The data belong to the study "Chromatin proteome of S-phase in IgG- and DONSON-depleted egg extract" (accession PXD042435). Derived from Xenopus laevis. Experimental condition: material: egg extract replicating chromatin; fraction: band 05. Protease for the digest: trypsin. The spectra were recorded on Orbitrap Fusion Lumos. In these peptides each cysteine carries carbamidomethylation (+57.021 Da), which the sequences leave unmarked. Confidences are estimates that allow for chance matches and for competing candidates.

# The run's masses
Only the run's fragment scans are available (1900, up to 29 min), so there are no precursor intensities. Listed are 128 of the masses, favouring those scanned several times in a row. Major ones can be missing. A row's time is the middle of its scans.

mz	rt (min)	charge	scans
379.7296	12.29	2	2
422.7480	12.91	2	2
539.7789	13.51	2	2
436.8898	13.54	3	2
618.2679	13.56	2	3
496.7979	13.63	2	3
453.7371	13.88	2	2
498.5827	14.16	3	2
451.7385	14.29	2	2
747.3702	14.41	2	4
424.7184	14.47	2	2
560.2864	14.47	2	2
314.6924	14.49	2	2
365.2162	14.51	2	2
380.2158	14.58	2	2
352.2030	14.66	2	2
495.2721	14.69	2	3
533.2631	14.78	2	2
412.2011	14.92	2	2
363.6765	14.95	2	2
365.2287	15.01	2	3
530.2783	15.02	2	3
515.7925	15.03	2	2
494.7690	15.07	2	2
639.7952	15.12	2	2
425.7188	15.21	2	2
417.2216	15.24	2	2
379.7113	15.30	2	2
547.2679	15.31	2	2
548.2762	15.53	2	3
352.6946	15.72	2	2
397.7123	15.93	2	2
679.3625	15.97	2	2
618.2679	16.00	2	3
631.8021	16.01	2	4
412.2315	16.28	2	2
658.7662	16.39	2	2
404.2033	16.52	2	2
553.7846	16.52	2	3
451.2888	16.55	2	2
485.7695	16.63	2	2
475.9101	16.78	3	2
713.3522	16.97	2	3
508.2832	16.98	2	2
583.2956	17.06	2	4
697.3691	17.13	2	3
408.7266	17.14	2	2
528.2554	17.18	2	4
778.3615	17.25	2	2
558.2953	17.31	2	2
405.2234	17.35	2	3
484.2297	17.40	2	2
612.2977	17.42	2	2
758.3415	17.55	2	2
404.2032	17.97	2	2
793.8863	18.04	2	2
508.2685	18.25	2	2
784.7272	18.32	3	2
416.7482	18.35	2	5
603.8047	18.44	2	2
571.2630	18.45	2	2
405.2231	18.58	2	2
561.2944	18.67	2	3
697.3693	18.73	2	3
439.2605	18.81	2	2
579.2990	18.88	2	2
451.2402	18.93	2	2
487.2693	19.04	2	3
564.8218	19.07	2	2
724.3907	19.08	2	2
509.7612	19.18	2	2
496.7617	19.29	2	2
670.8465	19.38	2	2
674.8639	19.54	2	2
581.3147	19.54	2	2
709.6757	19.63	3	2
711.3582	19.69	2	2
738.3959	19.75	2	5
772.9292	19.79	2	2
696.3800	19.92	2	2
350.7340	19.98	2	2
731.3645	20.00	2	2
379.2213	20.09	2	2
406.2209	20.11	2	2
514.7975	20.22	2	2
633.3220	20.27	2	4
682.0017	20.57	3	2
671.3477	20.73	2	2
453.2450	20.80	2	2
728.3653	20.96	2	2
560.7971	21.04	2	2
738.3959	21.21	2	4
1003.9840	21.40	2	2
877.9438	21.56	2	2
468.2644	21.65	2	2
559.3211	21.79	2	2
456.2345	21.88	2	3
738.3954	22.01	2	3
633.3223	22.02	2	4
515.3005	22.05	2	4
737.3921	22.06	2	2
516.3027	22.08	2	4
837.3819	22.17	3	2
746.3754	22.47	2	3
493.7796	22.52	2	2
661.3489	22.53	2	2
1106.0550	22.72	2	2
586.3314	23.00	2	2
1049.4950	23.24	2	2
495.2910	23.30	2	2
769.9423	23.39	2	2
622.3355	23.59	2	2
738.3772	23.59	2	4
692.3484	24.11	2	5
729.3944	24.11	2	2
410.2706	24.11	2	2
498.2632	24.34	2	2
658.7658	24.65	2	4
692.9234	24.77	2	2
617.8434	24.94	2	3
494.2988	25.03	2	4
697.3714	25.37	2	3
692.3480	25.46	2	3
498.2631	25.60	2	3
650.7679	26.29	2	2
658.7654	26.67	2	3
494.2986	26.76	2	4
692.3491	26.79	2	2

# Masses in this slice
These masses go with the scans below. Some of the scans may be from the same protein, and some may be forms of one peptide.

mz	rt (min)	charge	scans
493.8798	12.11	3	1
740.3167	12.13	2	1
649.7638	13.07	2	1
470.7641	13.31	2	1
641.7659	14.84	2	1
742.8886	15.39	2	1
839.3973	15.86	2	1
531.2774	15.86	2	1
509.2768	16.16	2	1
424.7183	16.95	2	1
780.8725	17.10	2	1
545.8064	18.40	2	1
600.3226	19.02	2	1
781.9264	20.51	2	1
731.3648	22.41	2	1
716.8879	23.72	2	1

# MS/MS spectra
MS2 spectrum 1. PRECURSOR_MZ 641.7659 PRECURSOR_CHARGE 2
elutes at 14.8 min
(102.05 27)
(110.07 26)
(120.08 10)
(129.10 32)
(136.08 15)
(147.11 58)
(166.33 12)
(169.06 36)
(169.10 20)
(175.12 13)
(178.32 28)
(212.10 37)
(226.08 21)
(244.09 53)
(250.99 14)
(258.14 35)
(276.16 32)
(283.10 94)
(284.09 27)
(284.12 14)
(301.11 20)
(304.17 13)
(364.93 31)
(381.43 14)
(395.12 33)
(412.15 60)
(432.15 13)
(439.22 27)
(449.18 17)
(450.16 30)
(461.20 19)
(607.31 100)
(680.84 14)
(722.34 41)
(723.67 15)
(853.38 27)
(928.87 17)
Peptide: EGNEMDPAYEK - very strong
Source protein: Imitation switch ISWI (ISWI, Q9DF71)
Peak identities:
147.11	y1
276.16	y2
439.22	y3
607.31	y5
722.34	y6
853.38	y7
301.11	b3
129.10	y1-H2O
258.14	y2-H2O
169.06	b2-H2O
283.10	b3-H2O
284.09	b3-NH3
412.15	b4-H2O
102.05	a1
169.10	int(PA)
226.08	int(NE-H2O)
244.09	int(NE)
284.12	int(DPA)
432.15	int(GNEM)
461.20	int(PAYE)
136.08	imm. Y

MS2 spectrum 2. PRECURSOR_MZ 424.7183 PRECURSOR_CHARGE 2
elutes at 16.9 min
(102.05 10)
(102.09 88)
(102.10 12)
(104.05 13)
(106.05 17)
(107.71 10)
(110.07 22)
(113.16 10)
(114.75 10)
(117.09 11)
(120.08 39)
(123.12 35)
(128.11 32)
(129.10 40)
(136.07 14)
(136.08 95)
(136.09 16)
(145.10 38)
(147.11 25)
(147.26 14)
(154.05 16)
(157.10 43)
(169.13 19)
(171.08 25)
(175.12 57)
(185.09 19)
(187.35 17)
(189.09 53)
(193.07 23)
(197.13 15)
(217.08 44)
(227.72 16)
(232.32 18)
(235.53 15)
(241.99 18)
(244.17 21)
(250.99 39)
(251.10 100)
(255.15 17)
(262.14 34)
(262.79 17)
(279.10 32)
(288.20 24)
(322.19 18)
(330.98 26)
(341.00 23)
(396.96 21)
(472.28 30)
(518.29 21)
Peptide: unidentified

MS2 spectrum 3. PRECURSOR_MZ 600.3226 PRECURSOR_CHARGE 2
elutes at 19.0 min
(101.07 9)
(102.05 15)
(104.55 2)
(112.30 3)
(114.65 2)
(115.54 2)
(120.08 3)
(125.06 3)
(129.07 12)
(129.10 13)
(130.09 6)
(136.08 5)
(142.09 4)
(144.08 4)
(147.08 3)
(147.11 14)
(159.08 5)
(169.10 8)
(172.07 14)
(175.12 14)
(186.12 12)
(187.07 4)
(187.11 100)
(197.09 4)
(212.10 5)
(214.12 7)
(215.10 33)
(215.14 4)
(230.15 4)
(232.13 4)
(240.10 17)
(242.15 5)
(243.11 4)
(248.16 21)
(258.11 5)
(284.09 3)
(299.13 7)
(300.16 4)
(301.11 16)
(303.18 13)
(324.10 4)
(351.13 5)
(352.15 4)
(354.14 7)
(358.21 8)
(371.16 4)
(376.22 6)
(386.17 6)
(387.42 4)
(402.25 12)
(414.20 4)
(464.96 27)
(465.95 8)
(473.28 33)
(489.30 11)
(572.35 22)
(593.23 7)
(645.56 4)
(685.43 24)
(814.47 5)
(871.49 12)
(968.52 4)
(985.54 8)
Peptide: DVNGELVAVQR - very strong
Source protein: DNA repair protein RAD50.L (rad50.L, A0A1L8GXM0)
Peak identities:
175.12	y1
303.18	y2
402.25	y3
473.28	y4
572.35	y5
685.43	y6
814.47	y7
871.49	y8
985.54	y9
215.10	b2
386.17	b4
968.52	y9-NH3
197.09	b2-H2O
187.11	a2
144.08	int(NG-CO)
159.08	int(GE-CO)
172.07	int(NG)
186.12	int(VN-CO)
187.07	int(GE)
214.12	int(VN)
301.11	int(NGE)
414.20	int(NGEL)
101.07	imm. Q
102.05	imm. E

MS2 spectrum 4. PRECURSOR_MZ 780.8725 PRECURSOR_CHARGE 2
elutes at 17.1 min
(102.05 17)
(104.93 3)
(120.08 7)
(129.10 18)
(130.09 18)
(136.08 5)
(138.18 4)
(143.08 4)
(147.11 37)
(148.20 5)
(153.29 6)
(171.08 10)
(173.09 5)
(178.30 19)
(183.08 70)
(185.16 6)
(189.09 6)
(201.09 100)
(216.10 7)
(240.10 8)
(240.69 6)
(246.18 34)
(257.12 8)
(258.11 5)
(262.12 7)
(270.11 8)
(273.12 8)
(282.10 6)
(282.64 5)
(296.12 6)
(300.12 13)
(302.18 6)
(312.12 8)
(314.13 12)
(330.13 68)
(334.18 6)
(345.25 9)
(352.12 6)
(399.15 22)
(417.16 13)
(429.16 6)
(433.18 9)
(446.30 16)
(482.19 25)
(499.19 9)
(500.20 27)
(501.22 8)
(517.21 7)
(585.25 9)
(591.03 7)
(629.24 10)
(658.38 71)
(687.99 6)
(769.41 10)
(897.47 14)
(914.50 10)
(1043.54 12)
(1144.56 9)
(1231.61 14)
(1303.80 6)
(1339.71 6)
Peptide: [Acetyl]-SAESTEQQPDTVVK - very strong
Source protein: Imitation switch ISWI (ISWI, Q9DF71)
Peak identities:
147.11	y1
246.18	y2
345.25	y3
446.30	y4
658.38	y6
914.50	y8
1043.54	y9
1231.61	y11
201.09	b2
330.13	b3
417.16	b4
129.10	y1-H2O
130.09	y1-NH3
769.41	y7-NH3
897.47	y8-NH3
183.08	b2-H2O
312.12	b3-H2O
399.15	b4-H2O
500.20	b5-H2O
629.24	b6-H2O
102.05	a1
173.09	a2
171.08	int(ST-H2O)
189.09	int(ST)
240.10	int(EQ-H2O)
257.12	int(QQ)
258.11	int(EQ)
296.12	int(PDT-H2O)
314.13	int(PDT)

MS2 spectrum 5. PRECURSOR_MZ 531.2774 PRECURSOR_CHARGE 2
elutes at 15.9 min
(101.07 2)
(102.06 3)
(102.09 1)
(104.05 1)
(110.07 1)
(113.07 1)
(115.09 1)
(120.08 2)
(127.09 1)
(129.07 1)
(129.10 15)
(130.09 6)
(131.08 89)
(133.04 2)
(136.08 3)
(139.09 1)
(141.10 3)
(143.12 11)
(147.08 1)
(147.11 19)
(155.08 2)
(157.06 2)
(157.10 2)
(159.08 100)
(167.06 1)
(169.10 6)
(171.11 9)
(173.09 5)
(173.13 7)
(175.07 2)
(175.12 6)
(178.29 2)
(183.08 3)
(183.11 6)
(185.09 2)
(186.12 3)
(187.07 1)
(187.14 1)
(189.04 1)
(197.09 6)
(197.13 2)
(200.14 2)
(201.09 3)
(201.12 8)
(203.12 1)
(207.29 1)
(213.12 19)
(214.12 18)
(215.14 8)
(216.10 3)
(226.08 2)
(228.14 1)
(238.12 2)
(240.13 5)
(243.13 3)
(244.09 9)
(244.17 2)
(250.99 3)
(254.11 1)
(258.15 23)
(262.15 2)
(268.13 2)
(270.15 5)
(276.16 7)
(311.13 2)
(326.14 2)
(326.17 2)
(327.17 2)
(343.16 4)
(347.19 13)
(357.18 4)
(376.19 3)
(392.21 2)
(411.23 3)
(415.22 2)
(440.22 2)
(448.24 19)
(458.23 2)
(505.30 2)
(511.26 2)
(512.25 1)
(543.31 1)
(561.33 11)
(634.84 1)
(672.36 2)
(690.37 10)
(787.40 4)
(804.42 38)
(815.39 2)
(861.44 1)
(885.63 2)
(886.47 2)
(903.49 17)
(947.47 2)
Peptide: SAVNELTAEK - very strong
Source protein: DNA repair protein RAD50.L (rad50.L, A0A1L8GXM0)
Peak identities:
147.11	y1
276.16	y2
347.19	y3
448.24	y4
561.33	y5
690.37	y6
804.42	y7
903.49	y8
159.08	b2
258.15	b3
129.10	y1-H2O
130.09	y1-NH3
543.31	y5-H2O
672.36	y6-H2O
787.40	y7-NH3
886.47	y8-NH3
240.13	b3-H2O
131.08	a2
143.12	int(AV-CO)
155.08	int(TA-H2O)
171.11	int(AV)
173.09	int(TA)
183.08	int(AE-H2O)
186.12	int(VN-CO)
187.14	int(LT-CO)
197.13	int(LT-H2O)
201.09	int(AE)
214.12	int(VN)
215.14	int(LT)
216.10	int(NE-CO)
226.08	int(NE-H2O)
243.13	int(EL)
244.09	int(NE)
343.16	int(VNE)
357.18	int(NEL)
415.22	int(ELTA)
458.23	int(NELT)
102.06	imm. E

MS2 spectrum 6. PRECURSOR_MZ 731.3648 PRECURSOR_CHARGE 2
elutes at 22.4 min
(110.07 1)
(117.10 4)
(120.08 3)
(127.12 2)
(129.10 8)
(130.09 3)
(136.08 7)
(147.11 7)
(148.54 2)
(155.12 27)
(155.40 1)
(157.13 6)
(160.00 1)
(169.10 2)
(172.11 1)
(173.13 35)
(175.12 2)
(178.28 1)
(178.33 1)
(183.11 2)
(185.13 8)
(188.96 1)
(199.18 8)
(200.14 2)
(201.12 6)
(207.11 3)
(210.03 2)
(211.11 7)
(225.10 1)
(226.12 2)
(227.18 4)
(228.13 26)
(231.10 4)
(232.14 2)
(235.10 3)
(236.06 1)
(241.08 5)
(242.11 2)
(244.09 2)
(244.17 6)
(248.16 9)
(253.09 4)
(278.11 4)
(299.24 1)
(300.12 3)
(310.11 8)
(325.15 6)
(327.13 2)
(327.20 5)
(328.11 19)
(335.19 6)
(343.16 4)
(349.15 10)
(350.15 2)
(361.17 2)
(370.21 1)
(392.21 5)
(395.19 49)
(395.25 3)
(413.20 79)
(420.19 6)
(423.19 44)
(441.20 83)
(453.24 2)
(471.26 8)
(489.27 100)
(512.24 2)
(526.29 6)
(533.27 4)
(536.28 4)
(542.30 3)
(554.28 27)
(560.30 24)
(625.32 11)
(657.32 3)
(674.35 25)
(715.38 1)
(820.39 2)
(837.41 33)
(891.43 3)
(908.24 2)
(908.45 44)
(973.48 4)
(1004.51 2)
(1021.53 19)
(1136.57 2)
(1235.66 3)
Peptide: [Gln->pyro-Glu]-QESIIAYNAPGSTK - very strong
Source protein: Imitation switch ISWI (ISWI, Q9DF71)
Peak identities:
147.11	y1
248.16	y2
335.19	y3
392.21	y4
489.27	y5
560.30	y6
674.35	y7
837.41	y8
908.45	y9
1021.53	y10
241.08	b2
328.11	b3
441.20	b4
554.28	b5
625.32	b6
129.10	y1-H2O
130.09	y1-NH3
471.26	y5-H2O
542.30	y6-H2O
657.32	y7-NH3
820.39	y8-NH3
891.43	y9-NH3
1004.51	y10-NH3
310.11	b3-H2O
423.19	b4-H2O
536.28	b5-H2O
300.12	a3
413.20	a4
526.29	a5
157.13	int(IA-CO)
169.10	int(AP)
173.13	int(SI-CO)
183.11	int(SI-H2O)
185.13	int(IA)
199.18	int(II-CO)
201.12	int(SI)
226.12	int(APG)
227.18	int(II)
242.11	int(PGS)
278.11	int(YN)
343.16	int(PGST)
349.15	int(AYN)
420.19	int(AYNA)
136.08	imm. Y

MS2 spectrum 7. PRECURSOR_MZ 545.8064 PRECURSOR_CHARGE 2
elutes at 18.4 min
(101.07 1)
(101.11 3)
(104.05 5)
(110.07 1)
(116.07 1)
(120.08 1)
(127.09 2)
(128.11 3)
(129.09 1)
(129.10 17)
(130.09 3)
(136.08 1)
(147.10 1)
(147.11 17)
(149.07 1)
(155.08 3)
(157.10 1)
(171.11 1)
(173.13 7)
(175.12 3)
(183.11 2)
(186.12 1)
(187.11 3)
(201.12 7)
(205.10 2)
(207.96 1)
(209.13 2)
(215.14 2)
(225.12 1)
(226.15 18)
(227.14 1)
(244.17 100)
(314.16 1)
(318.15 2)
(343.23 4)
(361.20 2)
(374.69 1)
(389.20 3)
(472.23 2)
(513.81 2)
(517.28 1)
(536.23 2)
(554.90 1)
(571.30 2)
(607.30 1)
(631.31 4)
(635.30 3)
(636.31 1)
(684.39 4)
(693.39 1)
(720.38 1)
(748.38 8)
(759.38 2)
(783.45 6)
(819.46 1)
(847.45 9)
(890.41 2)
Peptide: PGPHM[Oxidation]VLVPK - very strong
Source protein: Imitation switch ISWI (ISWI, Q9DF71)
Peak identities:
147.11	y1
244.17	y2
343.23	y3
155.08	b2
389.20	b4
536.23	b5
635.30	b6
318.15	b6^2+
748.38	b7
374.69	b7^2+
847.45	b8
129.10	y1-H2O
130.09	y1-NH3
226.15	y2-H2O
227.14	y2-NH3
472.23	b5-CH4SO
571.30	b6-CH4SO
684.39	b7-CH4SO
783.45	b8-CH4SO
127.09	a2
361.20	a4
607.30	a6
720.38	a7
513.81	precursor-CH4SO^2+
101.11	imm. K
104.05	imm. M
110.07	imm. H

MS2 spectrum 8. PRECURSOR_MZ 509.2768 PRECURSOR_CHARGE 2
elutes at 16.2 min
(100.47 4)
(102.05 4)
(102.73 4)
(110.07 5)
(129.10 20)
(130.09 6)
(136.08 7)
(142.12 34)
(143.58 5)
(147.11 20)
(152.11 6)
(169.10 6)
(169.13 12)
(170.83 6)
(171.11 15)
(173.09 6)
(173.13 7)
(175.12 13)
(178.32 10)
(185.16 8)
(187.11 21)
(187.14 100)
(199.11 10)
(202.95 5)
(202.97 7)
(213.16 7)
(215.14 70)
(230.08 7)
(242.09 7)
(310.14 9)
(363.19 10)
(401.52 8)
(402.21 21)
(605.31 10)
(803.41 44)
Peptide: ITPTELSEK - moderate
Source protein: Protein diaphanous homolog 1 isoform X3 (diaph1.L, A0A8J0UQ82), if the peptide is right
Peak identities:
147.11	y1
363.19	y3
605.31	y5
803.41	y7
402.21	y7^2+
215.14	b2
129.10	y1-H2O
130.09	y1-NH3
187.14	a2
171.11	int(TP-CO)
199.11	int(TP)
102.05	imm. E

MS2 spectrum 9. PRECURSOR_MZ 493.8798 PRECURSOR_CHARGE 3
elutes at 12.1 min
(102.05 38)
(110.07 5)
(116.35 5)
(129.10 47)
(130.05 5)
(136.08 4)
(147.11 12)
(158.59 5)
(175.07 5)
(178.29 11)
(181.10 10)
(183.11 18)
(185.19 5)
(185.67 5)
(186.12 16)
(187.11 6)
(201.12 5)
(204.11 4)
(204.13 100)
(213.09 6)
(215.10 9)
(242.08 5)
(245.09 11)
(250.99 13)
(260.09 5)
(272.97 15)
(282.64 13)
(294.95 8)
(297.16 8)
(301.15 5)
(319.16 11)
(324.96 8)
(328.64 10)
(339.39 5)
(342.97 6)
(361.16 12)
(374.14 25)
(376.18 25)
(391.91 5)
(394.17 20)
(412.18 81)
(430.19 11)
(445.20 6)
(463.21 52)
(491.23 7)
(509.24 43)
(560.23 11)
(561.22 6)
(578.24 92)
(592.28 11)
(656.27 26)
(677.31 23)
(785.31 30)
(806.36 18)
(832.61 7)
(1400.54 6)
Peptide: EGKDPM[Oxidation]EVDSGDGK - very strong
Source protein: Imitation switch ISWI (ISWI, Q9DF71)
Peak identities:
147.11	y1
204.13	y2
319.16	y3
376.18	y4
463.21	y5
578.24	y6
677.31	y7
806.36	y8
430.19	b4
129.10	y1-H2O
186.12	y2-H2O
187.11	y2-NH3
301.15	y3-H2O
445.20	y5-H2O
560.23	y6-H2O
561.22	y6-NH3
297.16	b3-H2O
412.18	b4-H2O
509.24	b5-H2O
656.27	b6-H2O
328.64	b6-H2O^2+
785.31	b7-H2O
102.05	a1
213.09	int(DP)
215.10	int(VD)
242.08	int(DSG-H2O)
245.09	int(PM[Oxidation])
260.09	int(DSG)
374.14	int(PM[Oxidation]E)

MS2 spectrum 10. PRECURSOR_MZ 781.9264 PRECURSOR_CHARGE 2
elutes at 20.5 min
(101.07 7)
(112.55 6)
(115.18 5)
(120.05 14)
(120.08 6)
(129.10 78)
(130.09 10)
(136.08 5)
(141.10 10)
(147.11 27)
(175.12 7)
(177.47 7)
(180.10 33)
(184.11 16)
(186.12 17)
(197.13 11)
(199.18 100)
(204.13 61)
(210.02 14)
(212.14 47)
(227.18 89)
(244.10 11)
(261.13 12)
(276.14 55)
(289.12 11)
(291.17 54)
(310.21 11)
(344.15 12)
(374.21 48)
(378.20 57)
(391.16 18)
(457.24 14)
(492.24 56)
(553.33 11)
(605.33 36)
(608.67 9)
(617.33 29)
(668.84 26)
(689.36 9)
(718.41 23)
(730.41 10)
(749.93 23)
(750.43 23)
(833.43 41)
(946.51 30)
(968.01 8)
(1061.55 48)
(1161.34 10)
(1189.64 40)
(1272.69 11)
Peptide: ILM[Oxidation]KDIDILNSSGK - very strong
Source protein: Imitation switch ISWI (ISWI, Q9DF71)
Peak identities:
147.11	y1
204.13	y2
291.17	y3
378.20	y4
492.24	y5
605.33	y6
718.41	y7
833.43	y8
946.51	y9
1061.55	y10
1189.64	y11
668.84	y12^2+
227.18	b2
374.21	b3
617.33	b5
1272.69	b11
129.10	y1-H2O
130.09	y1-NH3
186.12	y2-H2O
310.21	b3-CH4SO
553.33	b5-CH4SO
199.18	a2
749.93	precursor-CH4SO^2+
261.13	int(LM[Oxidation])
276.14	int(M[Oxidation]K)
391.16	int(M[Oxidation]KD)
750.43	precursor-CH4SO^2+ isotope

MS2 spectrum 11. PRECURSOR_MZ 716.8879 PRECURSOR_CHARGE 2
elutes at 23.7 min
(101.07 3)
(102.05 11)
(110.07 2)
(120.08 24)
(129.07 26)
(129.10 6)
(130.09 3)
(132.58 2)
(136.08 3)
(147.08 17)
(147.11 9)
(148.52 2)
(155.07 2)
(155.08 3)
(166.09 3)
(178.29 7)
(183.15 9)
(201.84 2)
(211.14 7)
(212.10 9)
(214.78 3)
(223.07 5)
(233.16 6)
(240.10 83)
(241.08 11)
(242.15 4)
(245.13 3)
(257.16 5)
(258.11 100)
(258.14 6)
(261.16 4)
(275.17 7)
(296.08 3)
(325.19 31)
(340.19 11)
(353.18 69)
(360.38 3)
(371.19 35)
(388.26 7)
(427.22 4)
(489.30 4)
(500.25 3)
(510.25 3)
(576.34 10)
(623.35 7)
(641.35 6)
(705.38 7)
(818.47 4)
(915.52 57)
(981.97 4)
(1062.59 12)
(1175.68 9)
Peptide: EQLFPLESTLQK - very strong
Source protein: DNA repair protein RAD50.L (rad50.L, A0A1L8GXM0)
Peak identities:
147.11	y1
275.17	y2
388.26	y3
489.30	y4
576.34	y5
705.38	y6
818.47	y7
915.52	y8
1062.59	y9
1175.68	y10
258.11	b2
371.19	b3
129.10	y1-H2O
130.09	y1-NH3
257.16	y2-H2O
240.10	b2-H2O
241.08	b2-NH3
353.18	b3-H2O
500.25	b4-H2O
102.05	a1
183.15	int(PL-CO)
211.14	int(PL)
233.16	int(LF-CO)
242.15	int(QL)
245.13	int(FP)
261.16	int(LF)
340.19	int(PLE)
641.35	int(PLESTL)
101.07	imm. Q
120.08	imm. F

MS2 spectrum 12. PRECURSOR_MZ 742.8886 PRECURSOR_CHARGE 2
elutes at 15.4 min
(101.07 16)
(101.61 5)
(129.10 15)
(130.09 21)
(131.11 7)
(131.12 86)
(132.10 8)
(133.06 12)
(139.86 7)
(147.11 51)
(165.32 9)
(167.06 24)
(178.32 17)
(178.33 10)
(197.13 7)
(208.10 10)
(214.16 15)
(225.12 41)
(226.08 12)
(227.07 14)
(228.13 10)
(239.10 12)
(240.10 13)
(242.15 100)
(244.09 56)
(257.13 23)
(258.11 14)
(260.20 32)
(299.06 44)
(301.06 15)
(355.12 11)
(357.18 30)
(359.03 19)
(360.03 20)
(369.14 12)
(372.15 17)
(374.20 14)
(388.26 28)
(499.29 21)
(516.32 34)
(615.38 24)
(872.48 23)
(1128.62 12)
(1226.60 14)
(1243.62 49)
Peptide: IQDQQEQVQQLK - very strong
Source protein: DNA repair protein RAD50.L (rad50.L, A0A1L8GXM0)
Peak identities:
147.11	y1
260.20	y2
388.26	y3
516.32	y4
615.38	y5
872.48	y7
1243.62	y10
242.15	b2
357.18	b3
129.10	y1-H2O
130.09	y1-NH3
499.29	y4-NH3
1226.60	y10-NH3
225.12	b2-NH3
214.16	a2
228.13	int(QV)
240.10	int(QE-H2O)
244.09	int(QD)
257.13	int(QQ)
258.11	int(QE)
372.15	int(QDQ)
101.07	imm. Q

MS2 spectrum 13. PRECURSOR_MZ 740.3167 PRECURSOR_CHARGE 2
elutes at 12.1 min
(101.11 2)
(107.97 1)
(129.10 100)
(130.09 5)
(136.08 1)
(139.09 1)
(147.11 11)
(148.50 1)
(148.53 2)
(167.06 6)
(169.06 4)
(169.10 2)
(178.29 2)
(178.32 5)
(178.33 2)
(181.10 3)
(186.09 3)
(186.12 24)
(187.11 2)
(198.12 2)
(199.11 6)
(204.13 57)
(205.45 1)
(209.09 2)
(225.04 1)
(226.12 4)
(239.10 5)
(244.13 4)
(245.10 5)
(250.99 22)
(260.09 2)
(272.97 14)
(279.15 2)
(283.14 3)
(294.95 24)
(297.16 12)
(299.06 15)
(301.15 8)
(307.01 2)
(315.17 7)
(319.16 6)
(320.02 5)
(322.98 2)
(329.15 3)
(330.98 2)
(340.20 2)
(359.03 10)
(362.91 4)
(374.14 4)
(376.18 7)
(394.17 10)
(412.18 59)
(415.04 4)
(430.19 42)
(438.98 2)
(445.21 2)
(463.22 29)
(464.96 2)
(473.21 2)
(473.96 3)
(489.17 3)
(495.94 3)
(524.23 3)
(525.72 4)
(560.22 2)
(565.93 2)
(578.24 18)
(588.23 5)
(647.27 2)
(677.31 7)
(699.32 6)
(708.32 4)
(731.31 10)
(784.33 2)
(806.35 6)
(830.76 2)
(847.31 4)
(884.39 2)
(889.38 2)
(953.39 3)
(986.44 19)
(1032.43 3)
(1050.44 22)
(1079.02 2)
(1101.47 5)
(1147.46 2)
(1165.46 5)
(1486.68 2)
The same neutral mass as scan 9, at another charge and at about the same time. Recurring here: that scan's y1, y2, y3, y4, y5, y6, y7 and y8.
Peptide: EGKDPM[Oxidation]EVDSGDGK - very strong
Source protein: Imitation switch ISWI (ISWI, Q9DF71)
Peak identities:
147.11	y1
204.13	y2
319.16	y3
376.18	y4
463.22	y5
578.24	y6
677.31	y7
806.35	y8
953.39	y9
1050.44	y10
525.72	y10^2+
1165.46	y11
315.17	b3
430.19	b4
129.10	y1-H2O
130.09	y1-NH3
186.12	y2-H2O
187.11	y2-NH3
301.15	y3-H2O
445.21	y5-H2O
986.44	y10-CH4SO
1032.43	y10-H2O
1101.47	y11-CH4SO
1147.46	y11-H2O
169.06	b2-H2O
297.16	b3-H2O
412.18	b4-H2O
884.39	b8-H2O
708.32	precursor-CH4SO^2+
731.31	precursor-H2O^2+
244.13	int(KD)
245.10	int(PM[Oxidation])
260.09	int(DSG)
374.14	int(PM[Oxidation]E)
473.21	int(PM[Oxidation]EV)
489.17	int(DPM[Oxidation]E)
588.23	int(PM[Oxidation]EVD)
101.11	imm. K

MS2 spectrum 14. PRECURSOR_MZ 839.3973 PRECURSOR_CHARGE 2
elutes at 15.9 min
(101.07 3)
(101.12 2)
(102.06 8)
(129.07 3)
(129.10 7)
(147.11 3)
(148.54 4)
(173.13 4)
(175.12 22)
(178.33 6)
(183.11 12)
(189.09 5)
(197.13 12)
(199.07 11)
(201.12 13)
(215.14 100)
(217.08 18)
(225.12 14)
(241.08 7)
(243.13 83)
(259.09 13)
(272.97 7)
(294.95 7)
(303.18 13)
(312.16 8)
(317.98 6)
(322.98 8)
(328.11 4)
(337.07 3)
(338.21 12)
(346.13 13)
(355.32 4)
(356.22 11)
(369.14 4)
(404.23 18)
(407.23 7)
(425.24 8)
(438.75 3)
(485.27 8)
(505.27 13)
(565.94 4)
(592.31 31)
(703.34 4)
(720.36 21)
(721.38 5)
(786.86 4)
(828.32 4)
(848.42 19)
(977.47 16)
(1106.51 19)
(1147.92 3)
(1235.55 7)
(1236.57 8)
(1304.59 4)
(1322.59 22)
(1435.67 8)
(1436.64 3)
Peptide: EILSEEEQQSTTQR - very strong
Source protein: Transcription intermediary factor 1-beta isoform X1 (trim28.S, A0A1L8FGJ0)
Peak identities:
175.12	y1
303.18	y2
404.23	y3
505.27	y4
592.31	y5
720.36	y6
848.42	y7
977.47	y8
1106.51	y9
1235.55	y10
1322.59	y11
1435.67	y12
243.13	b2
356.22	b3
703.34	y6-NH3
225.12	b2-H2O
338.21	b3-H2O
425.24	b4-H2O
102.06	a1
215.14	a2
173.13	int(LS-CO)
183.11	int(LS-H2O)
189.09	int(ST)
199.07	int(SE-H2O)
201.12	int(LS)
217.08	int(SE)
241.08	int(EE-H2O)
259.09	int(EE)
328.11	int(SEE-H2O)
346.13	int(SEE)
101.07	imm. Q

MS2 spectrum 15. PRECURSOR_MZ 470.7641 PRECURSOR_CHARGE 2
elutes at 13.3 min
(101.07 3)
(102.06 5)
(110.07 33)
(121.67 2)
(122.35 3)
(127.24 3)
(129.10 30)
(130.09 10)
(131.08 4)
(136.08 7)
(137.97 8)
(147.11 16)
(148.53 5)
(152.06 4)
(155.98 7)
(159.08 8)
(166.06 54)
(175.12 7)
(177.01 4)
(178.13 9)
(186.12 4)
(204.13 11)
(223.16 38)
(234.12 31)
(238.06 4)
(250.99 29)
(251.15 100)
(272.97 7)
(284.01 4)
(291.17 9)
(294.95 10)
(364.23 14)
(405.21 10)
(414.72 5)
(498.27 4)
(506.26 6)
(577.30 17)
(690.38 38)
Peptide: LHLATNSGK - very strong
Source protein: Imitation switch ISWI (ISWI, Q9DF71)
Peak identities:
147.11	y1
204.13	y2
291.17	y3
405.21	y4
506.26	y5
577.30	y6
690.38	y7
251.15	b2
364.23	b3
129.10	y1-H2O
130.09	y1-NH3
186.12	y2-H2O
223.16	a2
110.07	imm. H

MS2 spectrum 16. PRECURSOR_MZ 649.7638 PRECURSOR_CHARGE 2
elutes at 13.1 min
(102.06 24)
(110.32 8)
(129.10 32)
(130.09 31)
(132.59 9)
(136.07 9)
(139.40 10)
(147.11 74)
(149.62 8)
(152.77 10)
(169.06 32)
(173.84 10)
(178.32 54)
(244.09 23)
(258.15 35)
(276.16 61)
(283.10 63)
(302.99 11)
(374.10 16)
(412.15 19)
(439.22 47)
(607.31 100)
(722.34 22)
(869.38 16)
Against scan 1, this peptide measures about 16.00 Da heavier. Recurring here: scan 1's y1, y2, y3, y5 and y6. Shifted by that mass: scan 1's y7 to 869.38.
Peptide: EGNEM[Oxidation]DPAYEK - very strong
Source protein: Imitation switch ISWI (ISWI, Q9DF71)
Peak identities:
147.11	y1
276.16	y2
439.22	y3
607.31	y5
722.34	y6
869.38	y7
129.10	y1-H2O
130.09	y1-NH3
258.15	y2-H2O
169.06	b2-H2O
283.10	b3-H2O
412.15	b4-H2O
102.06	a1
244.09	int(NE)
136.07	imm. Y

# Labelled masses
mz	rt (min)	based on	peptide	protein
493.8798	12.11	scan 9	EGKDPM[Oxidation]EVDSGDGK	ISWI
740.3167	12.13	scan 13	EGKDPM[Oxidation]EVDSGDGK	ISWI
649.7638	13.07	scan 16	EGNEM[Oxidation]DPAYEK	ISWI
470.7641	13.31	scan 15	LHLATNSGK	ISWI
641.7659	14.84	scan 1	EGNEMDPAYEK	ISWI
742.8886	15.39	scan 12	IQDQQEQVQQLK	rad50.L
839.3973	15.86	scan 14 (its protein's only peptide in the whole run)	EILSEEEQQSTTQR	trim28.S (rests on one peptide)
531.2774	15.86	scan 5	SAVNELTAEK	rad50.L
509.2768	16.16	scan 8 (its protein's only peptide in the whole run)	ITPTELSEK (uncertain)	diaph1.L, if the peptide is right (rests on one peptide)
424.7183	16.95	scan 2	unlabelled	-
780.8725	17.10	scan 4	[Acetyl]-SAESTEQQPDTVVK	ISWI
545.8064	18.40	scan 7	PGPHM[Oxidation]VLVPK	ISWI
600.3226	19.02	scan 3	DVNGELVAVQR	rad50.L
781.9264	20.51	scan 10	ILM[Oxidation]KDIDILNSSGK	ISWI
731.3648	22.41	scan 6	[Gln->pyro-Glu]-QESIIAYNAPGSTK	ISWI
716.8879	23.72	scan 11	EQLFPLESTLQK	rad50.L

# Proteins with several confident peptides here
- Scans 1, 4, 6, 7, 9, 10, 13, 15 and 16: 7 peptides of Imitation switch ISWI (ISWI, Q9DF71). These scans cover residues 2-15, 19-32, 65-75, 222-231, 420-433, 469-477 and 532-545 of its 1046 residues.
- Scans 3, 5, 11 and 12: 4 peptides of DNA repair protein RAD50.L (rad50.L, A0A1L8GXM0). These scans cover residues 88-98, 853-874 and 910-921 of its 1312 residues.